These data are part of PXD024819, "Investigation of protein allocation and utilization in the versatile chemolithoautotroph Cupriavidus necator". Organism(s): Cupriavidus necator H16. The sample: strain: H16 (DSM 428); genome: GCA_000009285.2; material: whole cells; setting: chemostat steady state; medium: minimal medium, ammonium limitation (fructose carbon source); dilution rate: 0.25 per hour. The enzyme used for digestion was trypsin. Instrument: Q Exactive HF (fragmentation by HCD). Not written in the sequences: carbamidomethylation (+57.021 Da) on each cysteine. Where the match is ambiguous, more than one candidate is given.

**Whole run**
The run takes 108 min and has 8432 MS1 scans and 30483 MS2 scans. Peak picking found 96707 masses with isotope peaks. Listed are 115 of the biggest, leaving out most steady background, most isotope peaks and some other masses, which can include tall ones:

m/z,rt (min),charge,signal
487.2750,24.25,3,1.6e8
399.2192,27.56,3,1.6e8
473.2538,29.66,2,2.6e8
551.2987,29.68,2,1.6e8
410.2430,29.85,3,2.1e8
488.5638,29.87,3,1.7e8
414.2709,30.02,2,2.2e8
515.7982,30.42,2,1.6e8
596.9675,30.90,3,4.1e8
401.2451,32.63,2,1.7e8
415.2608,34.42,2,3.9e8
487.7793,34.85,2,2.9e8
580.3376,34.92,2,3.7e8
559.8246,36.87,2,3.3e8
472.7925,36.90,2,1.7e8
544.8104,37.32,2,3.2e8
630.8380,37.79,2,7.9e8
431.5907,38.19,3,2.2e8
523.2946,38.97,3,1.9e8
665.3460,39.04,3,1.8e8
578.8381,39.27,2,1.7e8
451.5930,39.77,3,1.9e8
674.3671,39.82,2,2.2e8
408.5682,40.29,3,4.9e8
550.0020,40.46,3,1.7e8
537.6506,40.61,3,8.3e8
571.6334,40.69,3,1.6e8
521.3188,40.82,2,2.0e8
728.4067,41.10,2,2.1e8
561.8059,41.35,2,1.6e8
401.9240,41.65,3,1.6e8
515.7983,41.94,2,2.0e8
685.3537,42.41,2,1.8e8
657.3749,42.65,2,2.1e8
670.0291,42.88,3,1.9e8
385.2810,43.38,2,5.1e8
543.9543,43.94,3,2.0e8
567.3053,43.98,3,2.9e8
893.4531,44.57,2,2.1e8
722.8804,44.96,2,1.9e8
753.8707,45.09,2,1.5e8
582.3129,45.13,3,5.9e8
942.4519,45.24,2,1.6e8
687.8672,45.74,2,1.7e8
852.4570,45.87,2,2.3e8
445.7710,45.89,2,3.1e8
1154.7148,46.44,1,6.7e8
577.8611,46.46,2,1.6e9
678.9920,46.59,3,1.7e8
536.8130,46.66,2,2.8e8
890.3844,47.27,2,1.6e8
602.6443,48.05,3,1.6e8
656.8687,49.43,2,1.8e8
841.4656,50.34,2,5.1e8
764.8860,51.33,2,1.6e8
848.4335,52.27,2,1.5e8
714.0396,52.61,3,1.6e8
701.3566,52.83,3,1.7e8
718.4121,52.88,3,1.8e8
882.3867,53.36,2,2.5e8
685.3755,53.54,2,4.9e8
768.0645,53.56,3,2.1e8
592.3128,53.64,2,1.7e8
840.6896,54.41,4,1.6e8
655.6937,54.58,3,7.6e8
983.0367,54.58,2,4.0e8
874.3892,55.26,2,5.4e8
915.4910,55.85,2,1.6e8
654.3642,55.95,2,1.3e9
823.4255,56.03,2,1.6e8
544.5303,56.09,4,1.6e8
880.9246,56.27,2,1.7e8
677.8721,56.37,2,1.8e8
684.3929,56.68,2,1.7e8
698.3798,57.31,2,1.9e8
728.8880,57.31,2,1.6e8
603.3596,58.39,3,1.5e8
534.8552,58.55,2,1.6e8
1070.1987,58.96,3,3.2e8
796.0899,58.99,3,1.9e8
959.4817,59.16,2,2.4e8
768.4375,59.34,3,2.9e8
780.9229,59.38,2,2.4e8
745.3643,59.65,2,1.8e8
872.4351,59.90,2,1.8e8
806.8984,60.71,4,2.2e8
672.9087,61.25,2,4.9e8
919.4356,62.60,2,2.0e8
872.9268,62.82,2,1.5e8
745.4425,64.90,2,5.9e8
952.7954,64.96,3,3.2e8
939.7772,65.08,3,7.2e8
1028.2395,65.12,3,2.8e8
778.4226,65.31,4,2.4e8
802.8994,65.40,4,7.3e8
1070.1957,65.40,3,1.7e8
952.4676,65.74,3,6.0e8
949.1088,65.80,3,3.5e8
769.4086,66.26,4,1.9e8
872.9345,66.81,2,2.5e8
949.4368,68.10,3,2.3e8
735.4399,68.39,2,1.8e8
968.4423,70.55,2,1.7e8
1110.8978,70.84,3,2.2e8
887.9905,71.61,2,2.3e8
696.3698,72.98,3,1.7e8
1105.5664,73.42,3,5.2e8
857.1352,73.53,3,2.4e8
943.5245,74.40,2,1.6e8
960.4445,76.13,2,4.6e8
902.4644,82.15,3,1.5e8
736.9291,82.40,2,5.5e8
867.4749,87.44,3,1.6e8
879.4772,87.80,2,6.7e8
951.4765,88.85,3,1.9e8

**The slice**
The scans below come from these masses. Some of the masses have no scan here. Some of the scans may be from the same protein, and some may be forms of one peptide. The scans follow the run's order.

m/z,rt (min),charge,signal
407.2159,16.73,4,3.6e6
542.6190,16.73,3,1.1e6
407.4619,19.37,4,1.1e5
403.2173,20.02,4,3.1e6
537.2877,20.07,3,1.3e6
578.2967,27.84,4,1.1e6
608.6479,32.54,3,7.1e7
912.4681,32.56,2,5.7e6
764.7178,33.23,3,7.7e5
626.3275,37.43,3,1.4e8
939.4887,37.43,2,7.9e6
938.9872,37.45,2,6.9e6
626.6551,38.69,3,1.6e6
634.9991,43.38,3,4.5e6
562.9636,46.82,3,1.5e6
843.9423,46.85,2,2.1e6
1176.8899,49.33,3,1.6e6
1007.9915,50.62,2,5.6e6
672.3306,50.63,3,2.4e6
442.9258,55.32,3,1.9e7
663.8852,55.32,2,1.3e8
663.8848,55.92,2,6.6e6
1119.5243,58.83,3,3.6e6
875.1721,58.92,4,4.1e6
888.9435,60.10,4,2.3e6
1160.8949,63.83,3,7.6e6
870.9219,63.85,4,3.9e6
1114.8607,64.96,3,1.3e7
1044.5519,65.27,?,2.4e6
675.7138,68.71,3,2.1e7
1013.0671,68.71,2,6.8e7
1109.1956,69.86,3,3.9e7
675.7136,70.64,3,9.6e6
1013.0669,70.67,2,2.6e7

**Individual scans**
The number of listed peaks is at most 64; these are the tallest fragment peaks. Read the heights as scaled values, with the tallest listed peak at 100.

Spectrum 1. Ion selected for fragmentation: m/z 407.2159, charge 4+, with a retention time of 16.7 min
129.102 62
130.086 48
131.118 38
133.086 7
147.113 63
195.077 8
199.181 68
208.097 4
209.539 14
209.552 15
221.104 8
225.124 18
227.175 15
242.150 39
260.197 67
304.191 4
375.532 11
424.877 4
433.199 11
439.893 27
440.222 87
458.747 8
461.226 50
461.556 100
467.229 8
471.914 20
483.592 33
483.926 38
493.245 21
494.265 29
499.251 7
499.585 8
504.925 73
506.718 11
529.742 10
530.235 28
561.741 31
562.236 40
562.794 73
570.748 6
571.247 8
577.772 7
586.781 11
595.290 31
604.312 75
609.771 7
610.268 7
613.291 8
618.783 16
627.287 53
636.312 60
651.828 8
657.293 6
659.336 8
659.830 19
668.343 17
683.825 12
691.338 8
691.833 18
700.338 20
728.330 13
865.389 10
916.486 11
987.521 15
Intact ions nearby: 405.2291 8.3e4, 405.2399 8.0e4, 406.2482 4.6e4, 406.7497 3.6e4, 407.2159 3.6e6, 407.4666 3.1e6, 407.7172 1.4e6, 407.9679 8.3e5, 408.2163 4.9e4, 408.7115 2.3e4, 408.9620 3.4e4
Top candidate: ILQM[Oxidation]HANQREEIK [0.99]
From: Elongation factor G (fusA, Q0K611)
Marked peaks:
y1	147.11
y2	260.20
y7	916.49
y7++	458.75
y8	987.52
y8++	494.27
y9++	562.79
y9+++	375.53
y10++	636.31
y11++	700.34
y11+++	467.23
y12+++	504.93
b2	227.18
b11++	683.83
y1-H2O	129.10
y1-NH3	130.09
y10-CH4SO++	604.31
y11-CH4SO++	668.34
y11-H2O++	691.34
y11-NH3++	691.83
a2	199.18

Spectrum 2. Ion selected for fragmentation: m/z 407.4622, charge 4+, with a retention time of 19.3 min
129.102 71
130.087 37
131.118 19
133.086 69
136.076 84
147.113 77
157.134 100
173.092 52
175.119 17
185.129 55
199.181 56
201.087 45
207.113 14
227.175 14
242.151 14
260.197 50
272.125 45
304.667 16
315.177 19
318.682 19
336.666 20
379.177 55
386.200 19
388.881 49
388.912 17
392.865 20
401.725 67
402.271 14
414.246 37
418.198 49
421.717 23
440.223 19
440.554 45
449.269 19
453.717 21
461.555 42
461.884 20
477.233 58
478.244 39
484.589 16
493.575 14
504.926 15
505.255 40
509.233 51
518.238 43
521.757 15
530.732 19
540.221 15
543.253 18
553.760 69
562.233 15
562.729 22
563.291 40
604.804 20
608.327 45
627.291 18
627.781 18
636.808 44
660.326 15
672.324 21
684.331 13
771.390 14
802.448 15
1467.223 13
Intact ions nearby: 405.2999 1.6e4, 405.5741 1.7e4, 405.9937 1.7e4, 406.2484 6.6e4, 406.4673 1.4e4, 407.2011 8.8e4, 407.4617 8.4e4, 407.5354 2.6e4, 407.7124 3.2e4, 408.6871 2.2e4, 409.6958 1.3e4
Compared with scan 1, this peptide measures about 0.99 Da heavier. The peaks in common include that scan's b2, y1 and y2. Moved by the same mass, divided by the ion's charge: scan 1's b11++ to 684.33, y9++ to 563.29, y10++ to 636.81, y12+++ to 505.26.
Top candidate: ILQM[Oxidation]HAN[Deamidated]QREEIK [0.98]
From: Elongation factor G (fusA, Q0K611)
Marked peaks:
y1	147.11
y2	260.20
y6	802.45
y6++	401.73
y9++	563.29
y10++	636.81
y12+++	505.26
b2	227.18
b8++	477.23
b11++	684.33
y1-H2O	129.10
y1-NH3	130.09
y10-CH4SO++	604.80
a2	199.18
internal-QREE	543.25

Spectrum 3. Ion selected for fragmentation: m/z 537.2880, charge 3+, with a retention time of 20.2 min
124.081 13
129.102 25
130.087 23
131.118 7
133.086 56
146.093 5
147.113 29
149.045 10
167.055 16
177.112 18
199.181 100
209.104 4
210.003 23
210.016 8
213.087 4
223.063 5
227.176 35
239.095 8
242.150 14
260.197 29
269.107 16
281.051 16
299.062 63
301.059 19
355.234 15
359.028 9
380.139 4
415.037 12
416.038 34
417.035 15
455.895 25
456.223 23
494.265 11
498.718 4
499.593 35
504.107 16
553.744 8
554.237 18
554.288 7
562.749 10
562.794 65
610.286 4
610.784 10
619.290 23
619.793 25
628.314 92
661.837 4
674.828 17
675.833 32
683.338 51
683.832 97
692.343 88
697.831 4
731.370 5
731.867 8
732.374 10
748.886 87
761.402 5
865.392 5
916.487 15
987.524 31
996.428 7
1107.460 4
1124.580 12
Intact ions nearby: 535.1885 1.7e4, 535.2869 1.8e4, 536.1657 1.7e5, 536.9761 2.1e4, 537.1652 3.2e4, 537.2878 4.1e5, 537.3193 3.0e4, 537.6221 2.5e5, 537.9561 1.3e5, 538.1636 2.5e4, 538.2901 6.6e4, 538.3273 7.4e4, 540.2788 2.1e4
Compared with scan 1, this peptide measures about 15.99 Da lighter. Shared peaks include scan 1's b2, y1, y2, y7, y8, y8++ and y9++. Moved by the same mass, divided by the ion's charge: that scan's b11++ to 675.83, y10++ to 628.31, y11++ to 692.34, y12+++ to 499.59.
Top candidate: ILQMHANQREEIK [0.99]
From: Elongation factor G (fusA, Q0K611)
Marked peaks:
y1	147.11
y2	260.20
y7	916.49
y8	987.52
y8++	494.27
y9	1124.58
y9++	562.79
y10++	628.31
y11++	692.34
y12++	748.89
y12+++	499.59
b2	227.18
b3	355.23
b11++	675.83
b12++	732.37
y1-H2O	129.10
y1-NH3	130.09
y11-H2O++	683.34
y11-NH3++	683.83
a2	199.18
internal-HA	209.10
internal-LQ	242.15
internal-MH	269.11

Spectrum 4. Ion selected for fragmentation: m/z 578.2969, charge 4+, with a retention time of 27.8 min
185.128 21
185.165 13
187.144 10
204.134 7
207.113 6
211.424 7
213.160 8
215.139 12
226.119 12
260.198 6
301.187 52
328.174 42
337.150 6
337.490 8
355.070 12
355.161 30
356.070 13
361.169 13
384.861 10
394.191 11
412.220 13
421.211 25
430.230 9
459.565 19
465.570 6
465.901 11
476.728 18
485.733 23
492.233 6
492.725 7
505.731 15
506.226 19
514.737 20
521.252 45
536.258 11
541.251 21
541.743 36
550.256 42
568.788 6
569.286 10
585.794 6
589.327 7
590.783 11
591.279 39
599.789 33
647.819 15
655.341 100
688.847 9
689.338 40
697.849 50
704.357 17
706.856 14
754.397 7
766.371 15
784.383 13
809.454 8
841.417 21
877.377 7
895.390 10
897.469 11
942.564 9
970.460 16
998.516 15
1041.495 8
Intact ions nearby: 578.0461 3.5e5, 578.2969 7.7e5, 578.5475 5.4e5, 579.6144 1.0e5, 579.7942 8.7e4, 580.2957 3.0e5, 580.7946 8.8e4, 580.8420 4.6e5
Top candidate: QSGGRGQYGHAVITLEPQEPGK as its M+1 isotope [0.90]
From: Elongation factor G (fusA, Q0K611)
Marked peaks:
y2	204.13
y3	301.19
y4	430.23
y6	655.34
y6++	328.17
y7	784.38
y8	897.47
y9	998.52
b10++	514.74
b11++	550.26
b12++	599.79
b14++	706.86
y4-H2O	412.22
y7-H2O	766.37
b10-H2O++	505.73
b10-NH3++	506.23
b11-NH3++	541.74
b12-H2O++	590.78
b12-NH3++	591.28
b13-NH3++	647.82
b14-H2O++	697.85
b15-H2O++	754.40
internal-VI-CO	185.17
internal-IT-CO	187.14
internal-VI	213.16
internal-IT	215.14
internal-PQ	226.12
internal-EPQ-H2O	337.15
internal-EPQ	355.16

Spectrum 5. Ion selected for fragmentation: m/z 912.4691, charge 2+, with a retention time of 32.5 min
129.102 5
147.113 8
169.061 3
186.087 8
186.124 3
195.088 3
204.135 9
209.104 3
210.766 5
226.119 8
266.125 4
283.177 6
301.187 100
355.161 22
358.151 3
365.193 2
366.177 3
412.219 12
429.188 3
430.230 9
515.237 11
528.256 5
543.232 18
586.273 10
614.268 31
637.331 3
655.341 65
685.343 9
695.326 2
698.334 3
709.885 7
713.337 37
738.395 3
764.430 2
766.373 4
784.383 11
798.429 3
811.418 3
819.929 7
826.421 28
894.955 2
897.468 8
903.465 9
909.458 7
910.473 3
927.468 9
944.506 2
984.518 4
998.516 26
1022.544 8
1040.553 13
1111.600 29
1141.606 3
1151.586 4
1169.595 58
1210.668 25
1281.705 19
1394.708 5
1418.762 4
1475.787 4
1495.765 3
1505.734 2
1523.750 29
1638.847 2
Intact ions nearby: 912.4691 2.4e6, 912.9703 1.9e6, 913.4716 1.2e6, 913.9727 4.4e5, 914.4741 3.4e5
Top candidate: GQYGHAVITLEPQEPGK [0.99]
From: Elongation factor G (fusA, Q0K611)
Marked peaks:
y1	147.11
y2	204.14
y3	301.19
y4	430.23
y6	655.34
y7	784.38
y8	897.47
y9	998.52
y10	1111.60
y11	1210.67
y12	1281.71
y13	1418.76
y13++	709.89
y14	1475.79
y14++	738.40
y15	1638.85
y15++	819.93
b2	186.09
b5	543.23
b6	614.27
b7	713.34
b8	826.42
b9	927.47
b10	1040.55
b11	1169.60
b13	1394.71
b14	1523.75
y1-H2O	129.10
y2-H2O	186.12
y3-H2O	283.18
y4-H2O	412.22
y6-H2O	637.33
y7-H2O	766.37
y15-NH3++	811.42
b2-NH3	169.06
b7-H2O	695.33
b9-H2O	909.46
b10-H2O	1022.54
b11-H2O	1151.59
b14-H2O	1505.73
a5	515.24
a6	586.27
a7	685.34
a8	798.43
a11	1141.61
a14	1495.77
p-H2O++	903.47
internal-GH	195.09
internal-HA	209.10
internal-PQ	226.12
internal-GHA	266.13
internal-EPQ	355.16
internal-YGH	358.15
internal-GHAV	365.19
internal-YGHA	429.19

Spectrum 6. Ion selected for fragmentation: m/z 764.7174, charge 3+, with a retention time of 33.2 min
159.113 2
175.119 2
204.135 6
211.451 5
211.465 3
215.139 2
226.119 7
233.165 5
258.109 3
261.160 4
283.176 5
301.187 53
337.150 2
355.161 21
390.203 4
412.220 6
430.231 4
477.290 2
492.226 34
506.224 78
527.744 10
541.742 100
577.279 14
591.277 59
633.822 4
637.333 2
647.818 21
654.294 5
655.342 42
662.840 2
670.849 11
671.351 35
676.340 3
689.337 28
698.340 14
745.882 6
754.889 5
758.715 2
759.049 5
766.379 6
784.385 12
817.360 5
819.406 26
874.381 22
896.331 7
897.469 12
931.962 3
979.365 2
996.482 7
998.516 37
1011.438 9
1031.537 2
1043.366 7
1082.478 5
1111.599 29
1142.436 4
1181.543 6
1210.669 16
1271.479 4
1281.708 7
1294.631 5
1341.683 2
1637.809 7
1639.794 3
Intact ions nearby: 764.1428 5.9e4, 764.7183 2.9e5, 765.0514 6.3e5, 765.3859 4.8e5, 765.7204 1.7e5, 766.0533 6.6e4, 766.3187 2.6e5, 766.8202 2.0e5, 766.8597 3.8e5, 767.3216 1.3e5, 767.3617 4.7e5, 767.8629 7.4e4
Relative to scan 5, this peptide measures about 468.21 Da heavier. Shared peaks include scan 5's y4, y6, y7, y8, y9, y10, y11 and y12. Moved by the same mass: that scan's b2 to 654.29 (b7 here), b5 to 1011.44 (b10 here), b6 to 1082.48 (b11 here), b7 to 1181.54 (b12 here), b8 to 1294.63 (b13 here).
Top candidate: [Gln->pyro-Glu]-QSGGRGQYGHAVITLEPQEPGK [0.99]
From: Elongation factor G (fusA, Q0K611)
Marked peaks:
y2	204.14
y3	301.19
y4	430.23
y6	655.34
y7	784.39
y8	897.47
y9	998.52
y10	1111.60
y11	1210.67
y12	1281.71
b7	654.29
b8	817.36
b9	874.38
b10	1011.44
b10++	506.22
b11	1082.48
b11++	541.74
b12	1181.54
b12++	591.28
b13	1294.63
b13++	647.82
b14++	698.34
b15++	754.89
b16	1637.81
b16++	819.41
b18++	931.96
b19++	996.48
y3-H2O	283.18
y4-H2O	412.22
y6-H2O	637.33
y7-H2O	766.38
b14-H2O++	689.34
b15-H2O++	745.88
p-H2O+++	758.72
p-NH3+++	759.05
internal-IT	215.14
internal-PQ	226.12
internal-QE	258.11
internal-EPQ-H2O	337.15
internal-EPQ	355.16

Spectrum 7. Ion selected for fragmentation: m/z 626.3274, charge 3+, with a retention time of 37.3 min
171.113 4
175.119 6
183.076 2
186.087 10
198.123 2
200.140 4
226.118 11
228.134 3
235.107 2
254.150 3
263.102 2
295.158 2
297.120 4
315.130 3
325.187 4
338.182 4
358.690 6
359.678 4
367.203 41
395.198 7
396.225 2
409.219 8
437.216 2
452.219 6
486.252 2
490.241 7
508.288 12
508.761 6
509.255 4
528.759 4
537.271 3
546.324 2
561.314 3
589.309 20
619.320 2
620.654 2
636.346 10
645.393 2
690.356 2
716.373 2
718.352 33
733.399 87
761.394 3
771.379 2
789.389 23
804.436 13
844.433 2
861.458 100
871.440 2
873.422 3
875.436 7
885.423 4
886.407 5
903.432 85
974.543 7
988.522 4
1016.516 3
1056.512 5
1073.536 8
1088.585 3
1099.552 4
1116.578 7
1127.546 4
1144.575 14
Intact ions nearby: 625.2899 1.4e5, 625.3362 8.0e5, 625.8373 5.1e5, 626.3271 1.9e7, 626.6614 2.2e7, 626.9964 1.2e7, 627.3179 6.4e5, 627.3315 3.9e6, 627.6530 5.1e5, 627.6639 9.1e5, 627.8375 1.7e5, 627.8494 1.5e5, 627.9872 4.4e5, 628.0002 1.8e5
Top candidate: REFGVEANIGAPQVAYR [0.99]
From: Elongation factor G (fusA, Q0K611)
Marked peaks:
y1	175.12
y2	338.18
y3	409.22
y4	508.29
y5	636.35
y6	733.40
y6++	367.20
y7	804.44
y8	861.46
y9	974.54
y10	1088.59
b4	490.24
b5	589.31
b5++	295.16
b6	718.35
b6++	359.68
b7	789.39
b7++	395.20
b8	903.43
b8++	452.22
b9	1016.52
b9++	508.76
b10	1073.54
b10++	537.27
b11	1144.58
y5-NH3	619.32
y6-NH3	716.37
y6-NH3++	358.69
y8-NH3	844.43
b7-H2O	771.38
b8-H2O	885.42
b8-NH3	886.41
b10-NH3	1056.51
b10-NH3++	528.76
b11-NH3	1127.55
b15-H2O++	761.39
a5	561.31
a6	690.36
a8	875.44
a9	988.52
a11	1116.58
p-NH3+++	620.65
internal-IG	171.11
internal-AN	186.09
internal-PQ-CO	198.12
internal-NI-CO	200.14
internal-PQ	226.12
internal-NI	228.13
internal-AY	235.11
internal-EAN-H2O	297.12
internal-EAN	315.13
internal-PQV	325.19
internal-APQV	396.23

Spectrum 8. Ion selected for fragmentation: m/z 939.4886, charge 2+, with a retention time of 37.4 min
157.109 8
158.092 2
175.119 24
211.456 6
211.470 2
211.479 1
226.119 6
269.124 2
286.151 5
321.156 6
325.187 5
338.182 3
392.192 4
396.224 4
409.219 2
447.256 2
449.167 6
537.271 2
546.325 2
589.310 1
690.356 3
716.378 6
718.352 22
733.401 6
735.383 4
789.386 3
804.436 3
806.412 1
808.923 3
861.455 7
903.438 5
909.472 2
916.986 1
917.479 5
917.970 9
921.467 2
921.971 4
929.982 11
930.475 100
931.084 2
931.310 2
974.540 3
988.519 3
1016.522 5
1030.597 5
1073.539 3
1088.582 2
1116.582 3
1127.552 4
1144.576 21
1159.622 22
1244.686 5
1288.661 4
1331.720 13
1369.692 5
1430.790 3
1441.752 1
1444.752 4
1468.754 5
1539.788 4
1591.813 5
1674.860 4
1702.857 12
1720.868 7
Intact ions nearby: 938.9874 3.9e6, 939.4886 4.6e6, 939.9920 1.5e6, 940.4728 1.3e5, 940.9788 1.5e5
Top candidate: REFGVEANIGAPQVAYR as its M+1 isotope [0.99]
From: Elongation factor G (fusA, Q0K611)
Marked peaks:
y1	175.12
y2	338.18
y3	409.22
y6	733.40
y7	804.44
y8	861.46
y9	974.54
y10	1088.58
y11	1159.62
y12	1288.66
y14	1444.75
y15	1591.81
y16	1720.87
b2	286.15
b5	589.31
b6	718.35
b7	789.39
b8	903.44
b9	1016.52
b10	1073.54
b10++	537.27
b11	1144.58
b13	1369.69
b14	1468.75
b15	1539.79
b16	1702.86
y1-H2O	157.11
y1-NH3	158.09
y2-NH3	321.16
y3-NH3	392.19
y6-NH3	716.38
b2-NH3	269.12
b11-NH3	1127.55
a6	690.36
a9	988.52
a11	1116.58
a16	1674.86
p-H2O++	929.98
p-NH3++	930.48
internal-PQ	226.12
internal-PQV	325.19
internal-APQV	396.22

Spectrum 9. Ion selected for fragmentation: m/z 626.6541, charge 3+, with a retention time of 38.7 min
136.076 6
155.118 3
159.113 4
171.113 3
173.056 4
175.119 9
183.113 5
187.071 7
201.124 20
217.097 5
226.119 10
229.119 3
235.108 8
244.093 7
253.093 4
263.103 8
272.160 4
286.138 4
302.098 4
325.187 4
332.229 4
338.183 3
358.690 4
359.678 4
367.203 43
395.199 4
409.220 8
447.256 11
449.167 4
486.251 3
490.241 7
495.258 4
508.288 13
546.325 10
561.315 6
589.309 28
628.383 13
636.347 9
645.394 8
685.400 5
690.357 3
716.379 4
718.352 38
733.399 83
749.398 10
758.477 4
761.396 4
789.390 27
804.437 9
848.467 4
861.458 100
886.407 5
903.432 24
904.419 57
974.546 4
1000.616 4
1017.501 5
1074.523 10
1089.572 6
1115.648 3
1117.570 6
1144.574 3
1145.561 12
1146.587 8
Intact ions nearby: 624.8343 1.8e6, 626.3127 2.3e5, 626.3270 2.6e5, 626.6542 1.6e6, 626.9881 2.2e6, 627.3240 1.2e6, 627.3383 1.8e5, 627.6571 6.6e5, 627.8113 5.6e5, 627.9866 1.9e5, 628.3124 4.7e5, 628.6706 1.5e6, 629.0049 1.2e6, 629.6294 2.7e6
Compared with scan 7, the neutral mass is about 0.98 Da heavier. Shared peaks include that scan's y3, y4, y5, y6, y6++, y7, y8 and y9. Shifted by that mass: that scan's b8 to 904.42, b9 to 1017.50, b10 to 1074.52, b11 to 1145.56, y10 to 1089.57.
Top candidate: REFGVEAN[Deamidated]IGAPQVAYR [0.99]
From: Elongation factor G (fusA, Q0K611)
Marked peaks:
y1	175.12
y2	338.18
y3	409.22
y4	508.29
y5	636.35
y6	733.40
y6++	367.20
y7	804.44
y8	861.46
y9	974.55
y10	1089.57
b4	490.24
b5	589.31
b6	718.35
b6++	359.68
b7	789.39
b7++	395.20
b8	904.42
b9	1017.50
b10	1074.52
b11	1145.56
y6-NH3	716.38
y6-NH3++	358.69
b8-H2O	886.41
a5	561.32
a6	690.36
a7	761.40
a11	1117.57
internal-IG	171.11
internal-AN[Deamidated]	187.07
internal-VE-CO	201.12
internal-PQ	226.12
internal-VE	229.12
internal-AY	235.11
internal-GVE	286.14
internal-PQV	325.19
imm Y	136.08

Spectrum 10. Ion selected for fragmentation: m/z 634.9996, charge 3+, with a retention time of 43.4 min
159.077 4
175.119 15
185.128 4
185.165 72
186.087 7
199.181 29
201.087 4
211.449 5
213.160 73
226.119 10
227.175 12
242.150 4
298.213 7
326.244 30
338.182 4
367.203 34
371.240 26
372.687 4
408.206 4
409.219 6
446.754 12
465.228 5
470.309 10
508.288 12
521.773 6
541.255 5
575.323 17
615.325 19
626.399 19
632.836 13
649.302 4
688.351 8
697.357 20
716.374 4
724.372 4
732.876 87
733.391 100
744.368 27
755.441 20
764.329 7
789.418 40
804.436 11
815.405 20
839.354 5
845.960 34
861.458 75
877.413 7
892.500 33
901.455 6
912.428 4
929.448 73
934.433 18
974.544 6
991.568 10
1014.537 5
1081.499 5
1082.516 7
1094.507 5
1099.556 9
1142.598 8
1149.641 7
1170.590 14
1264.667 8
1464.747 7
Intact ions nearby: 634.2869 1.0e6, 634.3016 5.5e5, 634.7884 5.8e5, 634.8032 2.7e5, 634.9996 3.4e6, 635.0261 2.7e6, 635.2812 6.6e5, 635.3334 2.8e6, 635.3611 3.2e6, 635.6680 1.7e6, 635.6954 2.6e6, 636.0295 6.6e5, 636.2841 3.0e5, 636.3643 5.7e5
Top candidate: [Delta:H(2)C(2)]-REFGVEANIGAPQVAYR [0.45]
From: Elongation factor G (fusA, Q0K611), if the peptide is right
Marked peaks:
y1	175.12
y2	338.18
y3	409.22
y4	508.29
y6++	367.20
y7	804.44
y8	861.46
y9	974.54
b5	615.33
b6	744.37
b6++	372.69
b7	815.41
b7++	408.21
b8	929.45
b8++	465.23
b9++	521.77
b10	1099.56
b11	1170.59
y6-NH3	716.37
y11-NH3	1142.60
b8-NH3	912.43
a8	901.46
internal-AN	186.09
internal-EA	201.09
internal-PQ	226.12
internal-IGA	242.15

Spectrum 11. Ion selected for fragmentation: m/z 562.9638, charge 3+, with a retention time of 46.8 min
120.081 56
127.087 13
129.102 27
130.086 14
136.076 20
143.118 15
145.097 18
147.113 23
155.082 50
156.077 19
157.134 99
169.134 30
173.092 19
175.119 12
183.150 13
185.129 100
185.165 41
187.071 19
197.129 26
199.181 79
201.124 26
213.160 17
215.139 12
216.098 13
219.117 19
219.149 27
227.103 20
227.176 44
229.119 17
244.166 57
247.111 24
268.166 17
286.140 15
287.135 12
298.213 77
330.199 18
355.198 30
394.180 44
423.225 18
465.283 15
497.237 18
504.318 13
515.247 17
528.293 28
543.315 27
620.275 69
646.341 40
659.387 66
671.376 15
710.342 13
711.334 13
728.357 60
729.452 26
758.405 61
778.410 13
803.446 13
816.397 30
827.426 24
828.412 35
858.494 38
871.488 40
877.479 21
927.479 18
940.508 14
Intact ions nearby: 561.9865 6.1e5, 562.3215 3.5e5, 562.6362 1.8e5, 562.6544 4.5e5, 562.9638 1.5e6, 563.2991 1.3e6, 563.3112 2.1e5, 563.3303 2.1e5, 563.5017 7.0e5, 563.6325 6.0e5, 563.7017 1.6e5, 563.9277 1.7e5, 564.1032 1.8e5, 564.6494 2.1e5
Top candidate: M[Oxidation]VFPEPVISQAVEPK [0.99]
From: Elongation factor G (fusA, Q0K611)
Marked peaks:
y1	147.11
y2	244.17
y5	543.32
y6	671.38
y7	758.41
y8	871.49
b2	247.11
b3	394.18
b5	620.28
b7	816.40
y1-H2O	129.10
y1-NH3	130.09
y3-H2O	355.20
a2	219.12
internal-SQA	287.14
internal-PEPV	423.23
imm F	120.08

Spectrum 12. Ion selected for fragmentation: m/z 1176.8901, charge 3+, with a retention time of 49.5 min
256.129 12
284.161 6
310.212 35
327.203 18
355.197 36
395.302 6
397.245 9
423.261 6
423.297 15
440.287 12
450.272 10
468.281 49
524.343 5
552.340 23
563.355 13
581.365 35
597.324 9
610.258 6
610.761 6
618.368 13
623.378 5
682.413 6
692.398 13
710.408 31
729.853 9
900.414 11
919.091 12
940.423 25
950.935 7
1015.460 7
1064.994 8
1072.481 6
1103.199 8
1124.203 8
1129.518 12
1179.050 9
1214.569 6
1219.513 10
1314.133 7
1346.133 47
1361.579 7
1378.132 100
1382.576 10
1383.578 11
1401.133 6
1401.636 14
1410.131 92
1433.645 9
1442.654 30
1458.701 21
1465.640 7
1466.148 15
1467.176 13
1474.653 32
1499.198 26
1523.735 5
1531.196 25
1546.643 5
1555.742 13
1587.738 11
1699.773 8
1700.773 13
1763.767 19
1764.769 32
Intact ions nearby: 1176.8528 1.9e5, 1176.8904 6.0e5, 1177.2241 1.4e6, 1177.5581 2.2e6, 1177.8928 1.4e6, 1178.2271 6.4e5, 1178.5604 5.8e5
Top candidate: ASPVLLEPMM[Dioxidation]AVEVETPEDYTGTVM[Oxidation]GDLSSRR [0.20]; ASPVLLEPM[Dioxidation]MAVEVETPEDYTGTVM[Oxidation]GDLSSRR [0.15]
From: Elongation factor G (fusA, Q0K611), if the peptide is right
Marked peaks for the first candidate:
y5	618.37
y13	1458.70
y13++	729.85
y16++	900.41
y17++	950.94
y18++	1015.46
y19++	1064.99
y20++	1129.52
y21++	1179.05
y22++	1214.57
y25++	1410.13
y26++	1474.65
y27++	1531.20
y28++	1587.74
y30+++	1124.20
b3	256.13
b4	355.20
b5	468.28
b6	581.37
b7	710.41
y25-CH4SO++	1378.13
y25-H2O++	1401.13
y26-CH4SO++	1442.65
y26-H2O++	1465.64
y26-NH3++	1466.15
y27-CH4SO++	1499.20
y28-CH4SO++	1555.74
b5-H2O	450.27
b6-H2O	563.36
b7-H2O	692.40
a4	327.20
a5	440.29
a7	682.41
internal-SPV	284.16
internal-PVL	310.21
internal-SPVL	397.25
internal-PVLL	423.30
internal-PVLLE	552.34
y25-H2O++ 13C	1401.64

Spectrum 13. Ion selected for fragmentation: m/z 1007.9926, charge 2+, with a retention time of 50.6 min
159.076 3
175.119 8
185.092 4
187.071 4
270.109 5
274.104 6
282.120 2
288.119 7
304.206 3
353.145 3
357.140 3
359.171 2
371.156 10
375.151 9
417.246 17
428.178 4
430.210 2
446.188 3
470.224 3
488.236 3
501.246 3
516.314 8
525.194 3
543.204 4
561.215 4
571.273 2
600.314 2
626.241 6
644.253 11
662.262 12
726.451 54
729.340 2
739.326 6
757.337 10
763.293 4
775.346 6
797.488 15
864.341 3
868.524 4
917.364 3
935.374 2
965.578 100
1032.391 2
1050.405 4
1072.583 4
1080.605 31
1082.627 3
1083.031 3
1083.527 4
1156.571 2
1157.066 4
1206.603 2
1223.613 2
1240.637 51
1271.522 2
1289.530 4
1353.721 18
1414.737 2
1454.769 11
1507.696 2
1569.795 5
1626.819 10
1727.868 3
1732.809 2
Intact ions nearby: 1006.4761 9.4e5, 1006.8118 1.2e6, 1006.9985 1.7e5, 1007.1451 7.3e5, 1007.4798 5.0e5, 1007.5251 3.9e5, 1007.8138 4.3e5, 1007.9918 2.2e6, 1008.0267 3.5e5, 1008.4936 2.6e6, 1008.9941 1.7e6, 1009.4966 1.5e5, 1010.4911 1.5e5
Top candidate: DATTGDTLCDPAAPIVLER [0.99]
From: Elongation factor G (fusA, Q0K611)
Marked peaks:
y1	175.12
y3	417.25
y4	516.31
y6	726.45
y7	797.49
y8	868.52
y9	965.58
y10	1080.61
y11	1240.64
y12	1353.72
y13	1454.77
y14	1569.80
y15	1626.82
y16	1727.87
b2	187.07
b3	288.12
b5	446.19
b6	561.22
b7	662.26
b8	775.35
b9	935.37
b10	1050.41
b13	1289.53
y11-NH3	1223.61
b3-H2O	270.11
b4-H2O	371.16
b5-H2O	428.18
b6-H2O	543.20
b7-H2O	644.25
b8-H2O	757.34
b9-H2O	917.36
b10-H2O	1032.39
b13-H2O	1271.52
a2	159.08
internal-TGD	274.10
internal-TTGD	375.15

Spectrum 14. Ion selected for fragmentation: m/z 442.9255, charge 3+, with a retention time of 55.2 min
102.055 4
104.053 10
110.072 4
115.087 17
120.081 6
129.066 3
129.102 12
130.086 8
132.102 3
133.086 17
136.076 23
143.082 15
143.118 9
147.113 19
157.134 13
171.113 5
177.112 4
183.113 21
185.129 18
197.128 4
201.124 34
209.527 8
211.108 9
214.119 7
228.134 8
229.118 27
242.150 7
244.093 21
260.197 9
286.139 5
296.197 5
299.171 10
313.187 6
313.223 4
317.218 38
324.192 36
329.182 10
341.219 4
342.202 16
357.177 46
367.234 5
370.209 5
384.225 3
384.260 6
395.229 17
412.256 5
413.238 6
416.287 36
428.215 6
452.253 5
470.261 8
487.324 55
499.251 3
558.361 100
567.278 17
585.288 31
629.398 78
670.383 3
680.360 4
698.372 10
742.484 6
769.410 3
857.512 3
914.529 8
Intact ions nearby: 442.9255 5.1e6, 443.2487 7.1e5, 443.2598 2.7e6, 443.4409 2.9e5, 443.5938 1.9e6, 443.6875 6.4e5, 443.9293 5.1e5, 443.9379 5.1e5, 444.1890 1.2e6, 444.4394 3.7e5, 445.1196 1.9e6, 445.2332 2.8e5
Top candidate: EVLAGDIAAAVGLK [0.99]
From: Elongation factor G (fusA, Q0K611)
Marked peaks:
y1	147.11
y2	260.20
y3	317.22
y4	416.29
y5	487.32
y6	558.36
y7	629.40
y8	742.48
y9	857.51
y10	914.53
b2	229.12
b3	342.20
b4	413.24
b5	470.26
b6	585.29
b7	698.37
b8	769.41
y1-H2O	129.10
y1-NH3	130.09
b2-H2O	211.11
b3-H2O	324.19
b4-H2O	395.23
b5-H2O	452.25
b6-H2O	567.28
b7-H2O	680.36
a1	102.06
a2	201.12
internal-AA-CO	115.09
internal-AG	129.07
internal-AA	143.08
internal-AV-CO	143.12
internal-LA-CO	157.13
internal-AV	171.11
internal-LA	185.13
internal-AAA	214.12
internal-AVG	228.13
internal-LAG	242.15
internal-AGD	244.09
internal-GDI	286.14
internal-AAVG	299.17
internal-AAAV	313.19
internal-VLAG	341.22
internal-LAGD	357.18

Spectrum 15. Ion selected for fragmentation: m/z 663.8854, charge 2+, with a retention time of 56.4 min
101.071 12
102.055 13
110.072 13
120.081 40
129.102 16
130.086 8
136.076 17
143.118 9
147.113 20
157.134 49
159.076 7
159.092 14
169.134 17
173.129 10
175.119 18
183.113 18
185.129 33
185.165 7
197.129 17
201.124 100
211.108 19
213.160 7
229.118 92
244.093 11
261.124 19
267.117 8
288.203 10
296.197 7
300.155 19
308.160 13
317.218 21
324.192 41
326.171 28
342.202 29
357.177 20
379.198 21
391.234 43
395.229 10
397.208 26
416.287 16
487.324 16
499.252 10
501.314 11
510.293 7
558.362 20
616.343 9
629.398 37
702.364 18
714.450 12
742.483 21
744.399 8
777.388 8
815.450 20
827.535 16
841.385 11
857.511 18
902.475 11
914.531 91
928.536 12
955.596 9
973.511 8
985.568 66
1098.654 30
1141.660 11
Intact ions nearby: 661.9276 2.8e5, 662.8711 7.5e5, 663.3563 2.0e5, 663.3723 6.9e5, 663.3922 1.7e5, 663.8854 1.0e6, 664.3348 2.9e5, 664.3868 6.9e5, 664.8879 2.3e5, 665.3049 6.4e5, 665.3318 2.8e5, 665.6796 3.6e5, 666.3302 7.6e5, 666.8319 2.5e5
The same neutral mass as scan 14, at another charge. Shared peaks include that scan's y3, y4, y5, y6, y7, y8, y9 and y10.
Top candidate: EVLAGDIAAAVGLK [0.99]
From: Elongation factor G (fusA, Q0K611)
Marked peaks:
y1	147.11
y3	317.22
y4	416.29
y5	487.32
y6	558.36
y7	629.40
y8	742.48
y9	857.51
y10	914.53
y11	985.57
y12	1098.65
b2	229.12
b3	342.20
y1-H2O	129.10
y1-NH3	130.09
b2-H2O	211.11
b3-H2O	324.19
b4-H2O	395.23
a1	102.06
a2	201.12
internal-LA-CO	157.13
internal-LA	185.13
internal-VL-CO	185.17
internal-VL	213.16
internal-AGD	244.09
internal-DIA	300.16
internal-LAGD	357.18

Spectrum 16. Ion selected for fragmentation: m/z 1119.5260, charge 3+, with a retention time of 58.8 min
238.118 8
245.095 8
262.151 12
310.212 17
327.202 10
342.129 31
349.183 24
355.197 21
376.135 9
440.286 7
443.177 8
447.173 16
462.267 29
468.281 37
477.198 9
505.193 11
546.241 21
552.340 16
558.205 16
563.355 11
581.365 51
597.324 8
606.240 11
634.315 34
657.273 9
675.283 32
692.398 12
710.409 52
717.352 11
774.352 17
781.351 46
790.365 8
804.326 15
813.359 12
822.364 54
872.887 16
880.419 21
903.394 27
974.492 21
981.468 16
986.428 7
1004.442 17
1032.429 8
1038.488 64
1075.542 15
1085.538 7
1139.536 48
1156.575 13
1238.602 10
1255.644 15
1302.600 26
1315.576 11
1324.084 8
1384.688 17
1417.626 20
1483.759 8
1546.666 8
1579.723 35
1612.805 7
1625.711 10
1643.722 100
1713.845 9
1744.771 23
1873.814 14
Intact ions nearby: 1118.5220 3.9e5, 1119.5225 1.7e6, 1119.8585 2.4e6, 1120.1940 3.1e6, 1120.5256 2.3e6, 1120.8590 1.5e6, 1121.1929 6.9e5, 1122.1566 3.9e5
Top candidate: ASPVLLEPMM[Oxidation]AVEVETPEDYTGTVM[Oxidation]GDLSSR [0.55]; ASPVLLEPM[Oxidation]MAVEVETPEDYTGTVM[Oxidation]GDLSSR [0.45]
From: Elongation factor G (fusA, Q0K611)
Marked peaks for the first candidate:
y2	262.15
y3	349.18
y4	462.27
y6	634.32
y7	781.35
y8	880.42
y9	981.47
y10	1038.49
y11	1139.54
y12	1302.60
y13	1417.63
y14	1546.67
y15	1643.72
y15++	822.36
y16	1744.77
y16++	872.89
y17	1873.81
y24++	1324.08
b4	355.20
b5	468.28
b6	581.37
b7	710.41
b10	1085.54
b11	1156.58
b12	1255.64
b13	1384.69
b14	1483.76
b15	1612.81
b16	1713.85
y7-CH4SO	717.35
y10-CH4SO	974.49
y11-CH4SO	1075.54
y12-CH4SO	1238.60
y15-CH4SO	1579.72
y15-H2O	1625.71
y15-CH4SO++	790.37
y15-H2O++	813.36
y24-NH3++	1315.58
b3-H2O	238.12
b6-H2O	563.36
b7-H2O	692.40
a4	327.20
a5	440.29
internal-PVL	310.21
internal-PED	342.13
internal-PMM[Oxidation]	376.14
internal-TPED	443.18
internal-PMM[Oxidation]A	447.17
internal-PEDY	505.19
internal-PMM[Oxidation]AV	546.24
internal-PVLLE	552.34
internal-PEDYT	606.24
internal-PMM[Oxidation]AVE	675.28

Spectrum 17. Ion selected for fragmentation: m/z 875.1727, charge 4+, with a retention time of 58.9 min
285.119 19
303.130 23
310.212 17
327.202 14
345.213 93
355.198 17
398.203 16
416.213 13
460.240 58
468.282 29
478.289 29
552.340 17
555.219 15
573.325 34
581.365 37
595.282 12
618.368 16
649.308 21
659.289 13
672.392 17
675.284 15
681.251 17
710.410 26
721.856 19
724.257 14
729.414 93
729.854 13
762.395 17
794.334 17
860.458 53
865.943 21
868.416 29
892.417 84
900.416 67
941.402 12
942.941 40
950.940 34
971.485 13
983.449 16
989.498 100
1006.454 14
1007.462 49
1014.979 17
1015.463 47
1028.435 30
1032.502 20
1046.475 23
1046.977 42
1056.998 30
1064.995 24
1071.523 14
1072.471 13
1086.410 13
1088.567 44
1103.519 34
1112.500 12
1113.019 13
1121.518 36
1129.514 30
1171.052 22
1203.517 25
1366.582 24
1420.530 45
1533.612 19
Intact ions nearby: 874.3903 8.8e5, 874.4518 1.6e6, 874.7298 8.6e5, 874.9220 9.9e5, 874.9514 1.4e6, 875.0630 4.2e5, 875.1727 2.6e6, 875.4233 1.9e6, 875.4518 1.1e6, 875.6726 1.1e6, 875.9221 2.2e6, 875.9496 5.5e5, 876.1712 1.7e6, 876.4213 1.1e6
Top candidate: ASPVLLEPMM[Oxidation]AVEVETPEDYTGTVMGDLSSRR as its M+1 isotope [0.50]; ASPVLLEPM[Oxidation]MAVEVETPEDYTGTVMGDLSSRR as its M+1 isotope [0.40]
From: Elongation factor G (fusA, Q0K611)
Marked peaks for the first candidate:
y5	618.37
y13++	721.86
y16++	892.42
y16+++	595.28
y17++	942.94
y18++	1007.46
y19++	1057.00
y20++	1121.52
y21++	1171.05
b4	355.20
b5	468.28
b6	581.37
b7	710.41
a4	327.20
internal-PVL	310.21
internal-PVLLE	552.34
internal-PMM[Oxidation]AVE	675.28

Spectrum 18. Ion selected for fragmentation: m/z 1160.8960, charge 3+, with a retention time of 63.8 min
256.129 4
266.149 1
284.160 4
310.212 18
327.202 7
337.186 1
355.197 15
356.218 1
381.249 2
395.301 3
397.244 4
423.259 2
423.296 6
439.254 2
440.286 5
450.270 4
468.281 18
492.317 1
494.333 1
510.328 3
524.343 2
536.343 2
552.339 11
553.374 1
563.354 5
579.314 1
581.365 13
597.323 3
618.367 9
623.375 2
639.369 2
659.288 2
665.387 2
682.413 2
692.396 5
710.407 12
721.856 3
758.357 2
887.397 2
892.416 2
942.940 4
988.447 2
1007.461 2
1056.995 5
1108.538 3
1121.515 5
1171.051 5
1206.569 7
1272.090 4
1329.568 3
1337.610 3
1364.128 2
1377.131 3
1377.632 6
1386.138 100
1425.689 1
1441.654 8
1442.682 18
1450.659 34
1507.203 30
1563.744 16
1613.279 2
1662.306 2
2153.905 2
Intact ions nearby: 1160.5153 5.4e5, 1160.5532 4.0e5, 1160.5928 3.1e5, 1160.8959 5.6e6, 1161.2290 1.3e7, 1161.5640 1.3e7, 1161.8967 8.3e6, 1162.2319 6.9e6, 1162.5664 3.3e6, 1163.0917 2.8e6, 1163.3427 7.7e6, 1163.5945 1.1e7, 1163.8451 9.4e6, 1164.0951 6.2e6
Top candidate: ASPVLLEPMMAVEVETPEDYTGTVMGDLSSRR [0.99]
From: Elongation factor G (fusA, Q0K611)
Marked peaks:
y5	618.37
y13++	721.86
y16++	892.42
y17++	942.94
y18++	1007.46
y19++	1057.00
y20++	1121.52
y21++	1171.05
y22++	1206.57
y23++	1272.09
y24++	1337.61
y25++	1386.14
y26++	1450.66
y27++	1507.20
y28++	1563.74
y29++	1613.28
b3	256.13
b4	355.20
b5	468.28
b6	581.37
b7	710.41
y13-NH3	1425.69
y25-H2O++	1377.13
y25-NH3++	1377.63
y26-H2O++	1441.65
b4-H2O	337.19
b5-H2O	450.27
b6-H2O	563.35
b7-H2O	692.40
a4	327.20
a5	440.29
a6	553.37
a7	682.41
internal-SPV-H2O	266.15
internal-SPV	284.16
internal-PVL	310.21
internal-LLE	356.22
internal-SPVL	397.24
internal-PVLL	423.30
internal-PVLLE	552.34
internal-PMMAVE	659.29

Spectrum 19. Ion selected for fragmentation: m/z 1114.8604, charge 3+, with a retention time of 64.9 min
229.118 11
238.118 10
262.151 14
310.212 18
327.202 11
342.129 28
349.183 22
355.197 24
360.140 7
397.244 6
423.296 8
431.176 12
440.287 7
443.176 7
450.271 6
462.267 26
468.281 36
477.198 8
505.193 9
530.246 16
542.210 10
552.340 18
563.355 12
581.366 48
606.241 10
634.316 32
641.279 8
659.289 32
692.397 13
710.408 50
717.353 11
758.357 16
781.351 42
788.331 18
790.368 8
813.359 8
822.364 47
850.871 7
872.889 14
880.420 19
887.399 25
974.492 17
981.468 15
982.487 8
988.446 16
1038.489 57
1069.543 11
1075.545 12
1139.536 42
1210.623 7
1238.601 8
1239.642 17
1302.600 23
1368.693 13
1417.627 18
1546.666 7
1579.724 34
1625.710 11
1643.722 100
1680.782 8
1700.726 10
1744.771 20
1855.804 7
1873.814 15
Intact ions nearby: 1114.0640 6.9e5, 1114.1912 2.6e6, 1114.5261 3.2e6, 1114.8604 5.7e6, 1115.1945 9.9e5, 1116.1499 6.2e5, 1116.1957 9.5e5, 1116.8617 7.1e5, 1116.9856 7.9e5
Top candidate: ASPVLLEPMMAVEVETPEDYTGTVM[Oxidation]GDLSSR as its M+2 isotope [0.99]
From: Elongation factor G (fusA, Q0K611)
Marked peaks:
y2	262.15
y3	349.18
y4	462.27
y6	634.32
y7	781.35
y8	880.42
y9	981.47
y10	1038.49
y11	1139.54
y12	1302.60
y13	1417.63
y14	1546.67
y15	1643.72
y15++	822.36
y16	1744.77
y16++	872.89
y17	1873.81
b4	355.20
b5	468.28
b6	581.37
b7	710.41
b10	1069.54
b12	1239.64
b13	1368.69
y7-CH4SO	717.35
y10-CH4SO	974.49
y11-CH4SO	1075.55
y12-CH4SO	1238.60
y15-CH4SO	1579.72
y15-H2O	1625.71
y15-CH4SO++	790.37
y15-H2O++	813.36
y16-CH4SO	1680.78
y17-H2O	1855.80
b3-H2O	238.12
b5-H2O	450.27
b6-H2O	563.36
b7-H2O	692.40
a4	327.20
a5	440.29
internal-VE	229.12
internal-PVL	310.21
internal-PED	342.13
internal-PMM	360.14
internal-SPVL	397.24
internal-PVLL	423.30
internal-PMMA	431.18
internal-TPED	443.18
internal-PEDY	505.19
internal-PMMAV	530.25
internal-PVLLE	552.34
internal-PEDYT	606.24
internal-PMMAVE	659.29

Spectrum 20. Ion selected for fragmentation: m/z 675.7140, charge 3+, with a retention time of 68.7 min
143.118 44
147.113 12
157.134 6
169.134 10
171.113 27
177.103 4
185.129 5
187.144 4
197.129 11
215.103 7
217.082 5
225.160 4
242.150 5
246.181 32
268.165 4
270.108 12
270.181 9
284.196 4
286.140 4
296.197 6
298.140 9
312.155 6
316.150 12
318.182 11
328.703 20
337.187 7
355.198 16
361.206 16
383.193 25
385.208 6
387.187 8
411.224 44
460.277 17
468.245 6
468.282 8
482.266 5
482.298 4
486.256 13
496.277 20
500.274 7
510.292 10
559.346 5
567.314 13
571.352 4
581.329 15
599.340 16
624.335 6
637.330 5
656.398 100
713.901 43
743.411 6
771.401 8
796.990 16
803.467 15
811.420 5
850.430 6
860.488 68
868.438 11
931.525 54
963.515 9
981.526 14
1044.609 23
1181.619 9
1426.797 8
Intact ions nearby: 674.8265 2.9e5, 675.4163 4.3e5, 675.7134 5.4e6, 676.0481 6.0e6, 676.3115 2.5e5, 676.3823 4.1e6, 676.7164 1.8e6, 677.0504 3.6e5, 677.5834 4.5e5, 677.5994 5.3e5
Top candidate: GIVDTLPN[Deamidated]GILAGFPVVDVK [0.98]
From: Elongation factor G (fusA, Q0K611)
Marked peaks:
y1	147.11
y2	246.18
y3	361.21
y4	460.28
y5	559.35
y6	656.40
y6++	328.70
y7	803.47
y8	860.49
y9	931.53
y10	1044.61
y14	1426.80
y14++	713.90
b2	171.11
b3	270.18
b4	385.21
b5	486.26
b6	599.34
b8	811.42
b9	868.44
b10	981.53
b5-H2O	468.25
b6-H2O	581.33
b9-H2O	850.43
b10-H2O	963.52
a2	143.12
internal-LA-CO	157.13
internal-PV-CO	169.13
internal-LA	185.13
internal-PV	197.13
internal-VD	215.10
internal-DT	217.08
internal-LAG	242.15
internal-PN[Deamidated]G	270.11
internal-GIL	284.20
internal-N[Deamidated]GI	286.14
internal-PVV	296.20
internal-VDT-H2O	298.14
internal-VDT	316.15
internal-LPN[Deamidated]G	383.19
internal-PVVD	411.22
internal-PN[Deamidated]GIL	496.28
internal-PVVDV	510.29
internal-PN[Deamidated]GILA	567.31

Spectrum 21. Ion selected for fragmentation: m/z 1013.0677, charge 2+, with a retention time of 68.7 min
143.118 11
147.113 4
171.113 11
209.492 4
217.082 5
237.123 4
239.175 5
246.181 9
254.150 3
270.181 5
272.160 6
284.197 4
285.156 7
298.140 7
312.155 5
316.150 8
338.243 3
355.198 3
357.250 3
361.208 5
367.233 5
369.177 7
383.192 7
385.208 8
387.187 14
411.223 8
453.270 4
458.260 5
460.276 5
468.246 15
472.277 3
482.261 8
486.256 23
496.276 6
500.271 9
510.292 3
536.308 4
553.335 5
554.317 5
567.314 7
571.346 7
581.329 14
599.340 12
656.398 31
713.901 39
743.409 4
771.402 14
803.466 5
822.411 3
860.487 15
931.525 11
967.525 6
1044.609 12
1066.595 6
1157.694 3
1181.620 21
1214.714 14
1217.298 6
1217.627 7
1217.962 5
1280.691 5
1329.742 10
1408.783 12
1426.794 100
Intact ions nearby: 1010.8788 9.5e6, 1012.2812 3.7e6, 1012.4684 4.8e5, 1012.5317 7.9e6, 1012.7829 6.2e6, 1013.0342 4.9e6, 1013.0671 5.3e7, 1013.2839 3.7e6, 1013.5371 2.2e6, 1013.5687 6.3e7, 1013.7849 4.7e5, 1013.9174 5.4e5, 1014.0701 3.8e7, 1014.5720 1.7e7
The same neutral mass as scan 20, at another charge and at about the same time. Recurring here: that scan's y4, y6, y7, y8, y9, y10, y14 and y14++.
Top candidate: GIVDTLPN[Deamidated]GILAGFPVVDVK [0.99]
From: Elongation factor G (fusA, Q0K611)
Marked peaks:
y1	147.11
y2	246.18
y3	361.21
y4	460.28
y6	656.40
y7	803.47
y8	860.49
y9	931.53
y10	1044.61
y11	1157.69
y12	1214.71
y13	1329.74
y14	1426.79
y14++	713.90
b2	171.11
b3	270.18
b4	385.21
b5	486.26
b6	599.34
y14-H2O	1408.78
b5-H2O	468.25
b6-H2O	581.33
a2	143.12
a5	458.26
a6	571.35
internal-DT	217.08
internal-GIL	284.20
internal-VDT-H2O	298.14
internal-VDT	316.15
internal-LPN[Deamidated]G	383.19
internal-PVVD	411.22
internal-PN[Deamidated]GIL	496.28
internal-PVVDV	510.29
internal-PN[Deamidated]GILA	567.31

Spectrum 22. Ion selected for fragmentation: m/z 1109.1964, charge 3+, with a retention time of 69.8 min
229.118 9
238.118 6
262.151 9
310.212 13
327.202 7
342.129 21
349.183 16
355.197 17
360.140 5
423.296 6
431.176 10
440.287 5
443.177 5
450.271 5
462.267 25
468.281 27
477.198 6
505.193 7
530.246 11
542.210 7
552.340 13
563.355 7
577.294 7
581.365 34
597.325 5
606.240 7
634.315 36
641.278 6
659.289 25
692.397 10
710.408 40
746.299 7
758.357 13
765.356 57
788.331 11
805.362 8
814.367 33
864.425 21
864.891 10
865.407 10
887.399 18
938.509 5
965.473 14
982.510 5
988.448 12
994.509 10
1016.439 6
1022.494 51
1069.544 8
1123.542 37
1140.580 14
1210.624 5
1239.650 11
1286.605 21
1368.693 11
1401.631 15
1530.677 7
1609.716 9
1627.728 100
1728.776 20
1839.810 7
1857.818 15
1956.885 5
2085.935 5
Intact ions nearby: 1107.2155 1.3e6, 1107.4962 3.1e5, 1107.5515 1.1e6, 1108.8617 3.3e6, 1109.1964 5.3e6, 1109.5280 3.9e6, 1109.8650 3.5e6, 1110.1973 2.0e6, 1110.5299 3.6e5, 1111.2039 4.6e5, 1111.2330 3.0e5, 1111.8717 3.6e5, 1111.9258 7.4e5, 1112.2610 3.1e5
Top candidate: ASPVLLEPMMAVEVETPEDYTGTVMGDLSSR as its M+1 isotope [0.99]
From: Elongation factor G (fusA, Q0K611)
Marked peaks:
y2	262.15
y3	349.18
y4	462.27
y5	577.29
y6	634.32
y7	765.36
y8	864.43
y9	965.47
y10	1022.49
y11	1123.54
y12	1286.61
y13	1401.63
y14	1530.68
y15	1627.73
y15++	814.37
y16	1728.78
y16++	864.89
y17	1857.82
y18	1956.89
y19	2085.94
b4	355.20
b5	468.28
b6	581.37
b7	710.41
b9	938.51
b10	1069.54
b11	1140.58
b12	1239.65
b13	1368.69
y15-H2O	1609.72
y15-H2O++	805.36
y17-H2O	1839.81
b3-H2O	238.12
b5-H2O	450.27
b6-H2O	563.36
b7-H2O	692.40
a4	327.20
a5	440.29
internal-VE	229.12
internal-PVL	310.21
internal-PED	342.13
internal-PMM	360.14
internal-PVLL	423.30
internal-PMMA	431.18
internal-TPED	443.18
internal-PEDY	505.19
internal-PMMAV	530.25
internal-PVLLE	552.34
internal-PEDYT	606.24
internal-PMMAVE	659.29

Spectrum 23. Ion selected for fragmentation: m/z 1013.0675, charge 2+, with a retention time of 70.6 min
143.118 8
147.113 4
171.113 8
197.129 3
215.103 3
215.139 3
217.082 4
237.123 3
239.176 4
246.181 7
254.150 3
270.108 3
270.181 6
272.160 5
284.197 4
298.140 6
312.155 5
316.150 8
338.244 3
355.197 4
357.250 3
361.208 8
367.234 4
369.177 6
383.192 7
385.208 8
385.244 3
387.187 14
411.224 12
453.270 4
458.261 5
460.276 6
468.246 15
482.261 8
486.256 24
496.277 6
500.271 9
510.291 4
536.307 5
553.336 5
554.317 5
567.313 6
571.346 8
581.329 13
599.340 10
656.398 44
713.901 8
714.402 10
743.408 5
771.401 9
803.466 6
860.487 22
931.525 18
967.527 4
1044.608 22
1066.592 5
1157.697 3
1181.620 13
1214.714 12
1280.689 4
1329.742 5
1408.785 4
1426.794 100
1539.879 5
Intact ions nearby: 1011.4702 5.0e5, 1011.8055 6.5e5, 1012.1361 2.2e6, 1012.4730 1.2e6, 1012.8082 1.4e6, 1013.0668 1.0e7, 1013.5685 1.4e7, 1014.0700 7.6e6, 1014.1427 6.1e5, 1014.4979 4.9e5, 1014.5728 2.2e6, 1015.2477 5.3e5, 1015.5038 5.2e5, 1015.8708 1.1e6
Same neutral mass as scan 20, at another charge, but 2 min later. Shared peaks include that scan's y4, y6, y7, y8, y9, y10, y14 and y14++.
Top candidate: GIVDTLPN[Deamidated]GILAGFPVVDVK [0.99]
From: Elongation factor G (fusA, Q0K611)
Marked peaks:
y1	147.11
y2	246.18
y3	361.21
y4	460.28
y6	656.40
y7	803.47
y8	860.49
y9	931.53
y10	1044.61
y11	1157.70
y12	1214.71
y13	1329.74
y14	1426.79
y14++	713.90
y15	1539.88
b2	171.11
b3	270.18
b4	385.21
b5	486.26
b6	599.34
y14-H2O	1408.79
b5-H2O	468.25
b6-H2O	581.33
a2	143.12
a5	458.26
a6	571.35
internal-PV	197.13
internal-VD	215.10
internal-TL	215.14
internal-DT	217.08
internal-PN[Deamidated]G	270.11
internal-GIL	284.20
internal-VDT-H2O	298.14
internal-VDT	316.15
internal-LPN[Deamidated]G	383.19
internal-PVVD	411.22
internal-PN[Deamidated]GIL	496.28
internal-PVVDV	510.29
internal-PN[Deamidated]GILA	567.31
y14++ 13C	714.40

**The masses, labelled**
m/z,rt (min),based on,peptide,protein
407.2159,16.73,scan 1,ILQM[Oxidation]HANQREEIK,fusA
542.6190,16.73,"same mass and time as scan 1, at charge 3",ILQM[Oxidation]HANQREEIK,fusA
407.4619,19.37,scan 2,ILQM[Oxidation]HAN[Deamidated]QREEIK,fusA
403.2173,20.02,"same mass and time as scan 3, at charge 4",ILQMHANQREEIK,fusA
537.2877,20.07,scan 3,ILQMHANQREEIK,fusA
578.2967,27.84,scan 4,QSGGRGQYGHAVITLEPQEPGK as its M+1 isotope,fusA
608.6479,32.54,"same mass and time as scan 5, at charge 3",GQYGHAVITLEPQEPGK,fusA
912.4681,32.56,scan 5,GQYGHAVITLEPQEPGK,fusA
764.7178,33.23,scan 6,[Gln->pyro-Glu]-QSGGRGQYGHAVITLEPQEPGK,fusA
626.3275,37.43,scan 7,REFGVEANIGAPQVAYR,fusA
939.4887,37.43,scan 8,REFGVEANIGAPQVAYR as its M+1 isotope,fusA
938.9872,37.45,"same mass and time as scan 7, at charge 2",REFGVEANIGAPQVAYR,fusA
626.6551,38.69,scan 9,REFGVEAN[Deamidated]IGAPQVAYR,fusA
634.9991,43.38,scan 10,[Delta:H(2)C(2)]-REFGVEANIGAPQVAYR (only a guess),"fusA, if the peptide is right"
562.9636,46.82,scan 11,M[Oxidation]VFPEPVISQAVEPK,fusA
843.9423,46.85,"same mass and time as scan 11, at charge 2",M[Oxidation]VFPEPVISQAVEPK,fusA
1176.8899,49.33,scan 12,ASPVLLEPMM[Dioxidation]AVEVETPEDYTGTVM[Oxidation]GDLSSRR (only a guess),"fusA, if the peptide is right"
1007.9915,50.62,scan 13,DATTGDTLCDPAAPIVLER,fusA
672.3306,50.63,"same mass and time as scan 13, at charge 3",DATTGDTLCDPAAPIVLER,fusA
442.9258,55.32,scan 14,EVLAGDIAAAVGLK,fusA
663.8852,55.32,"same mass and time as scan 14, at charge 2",EVLAGDIAAAVGLK,fusA
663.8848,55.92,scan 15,EVLAGDIAAAVGLK,fusA
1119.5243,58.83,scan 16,ASPVLLEPMM[Oxidation]AVEVETPEDYTGTVM[Oxidation]GDLSSR (site uncertain),fusA
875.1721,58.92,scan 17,ASPVLLEPMM[Oxidation]AVEVETPEDYTGTVMGDLSSRR as its M+1 isotope (site uncertain),fusA
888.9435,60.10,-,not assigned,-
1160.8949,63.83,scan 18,ASPVLLEPMMAVEVETPEDYTGTVMGDLSSRR,fusA
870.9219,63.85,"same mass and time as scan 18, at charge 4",ASPVLLEPMMAVEVETPEDYTGTVMGDLSSRR,fusA
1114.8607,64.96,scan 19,ASPVLLEPMMAVEVETPEDYTGTVM[Oxidation]GDLSSR as its M+2 isotope,fusA
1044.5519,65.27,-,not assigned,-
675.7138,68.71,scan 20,GIVDTLPN[Deamidated]GILAGFPVVDVK,fusA
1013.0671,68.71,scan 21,GIVDTLPN[Deamidated]GILAGFPVVDVK,fusA
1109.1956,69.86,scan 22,ASPVLLEPMMAVEVETPEDYTGTVMGDLSSR as its M+1 isotope,fusA
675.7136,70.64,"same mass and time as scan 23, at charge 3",GIVDTLPN[Deamidated]GILAGFPVVDVK,fusA
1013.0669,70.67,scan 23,GIVDTLPN[Deamidated]GILAGFPVVDVK,fusA

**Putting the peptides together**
- Scans 1, 2, 3, 4, 5, 6, 7, 8, 9, 11, 13, 14, 15, 16, 17, 18, 19, 20, 21, 22 and 23: 10 peptides of Elongation factor G (fusA, Q0K611). These scans cover residues 363-423, 475-491, 508-529, 553-572 and 605-636 of its 702 residues. Scans 10 and 12 may belong here too.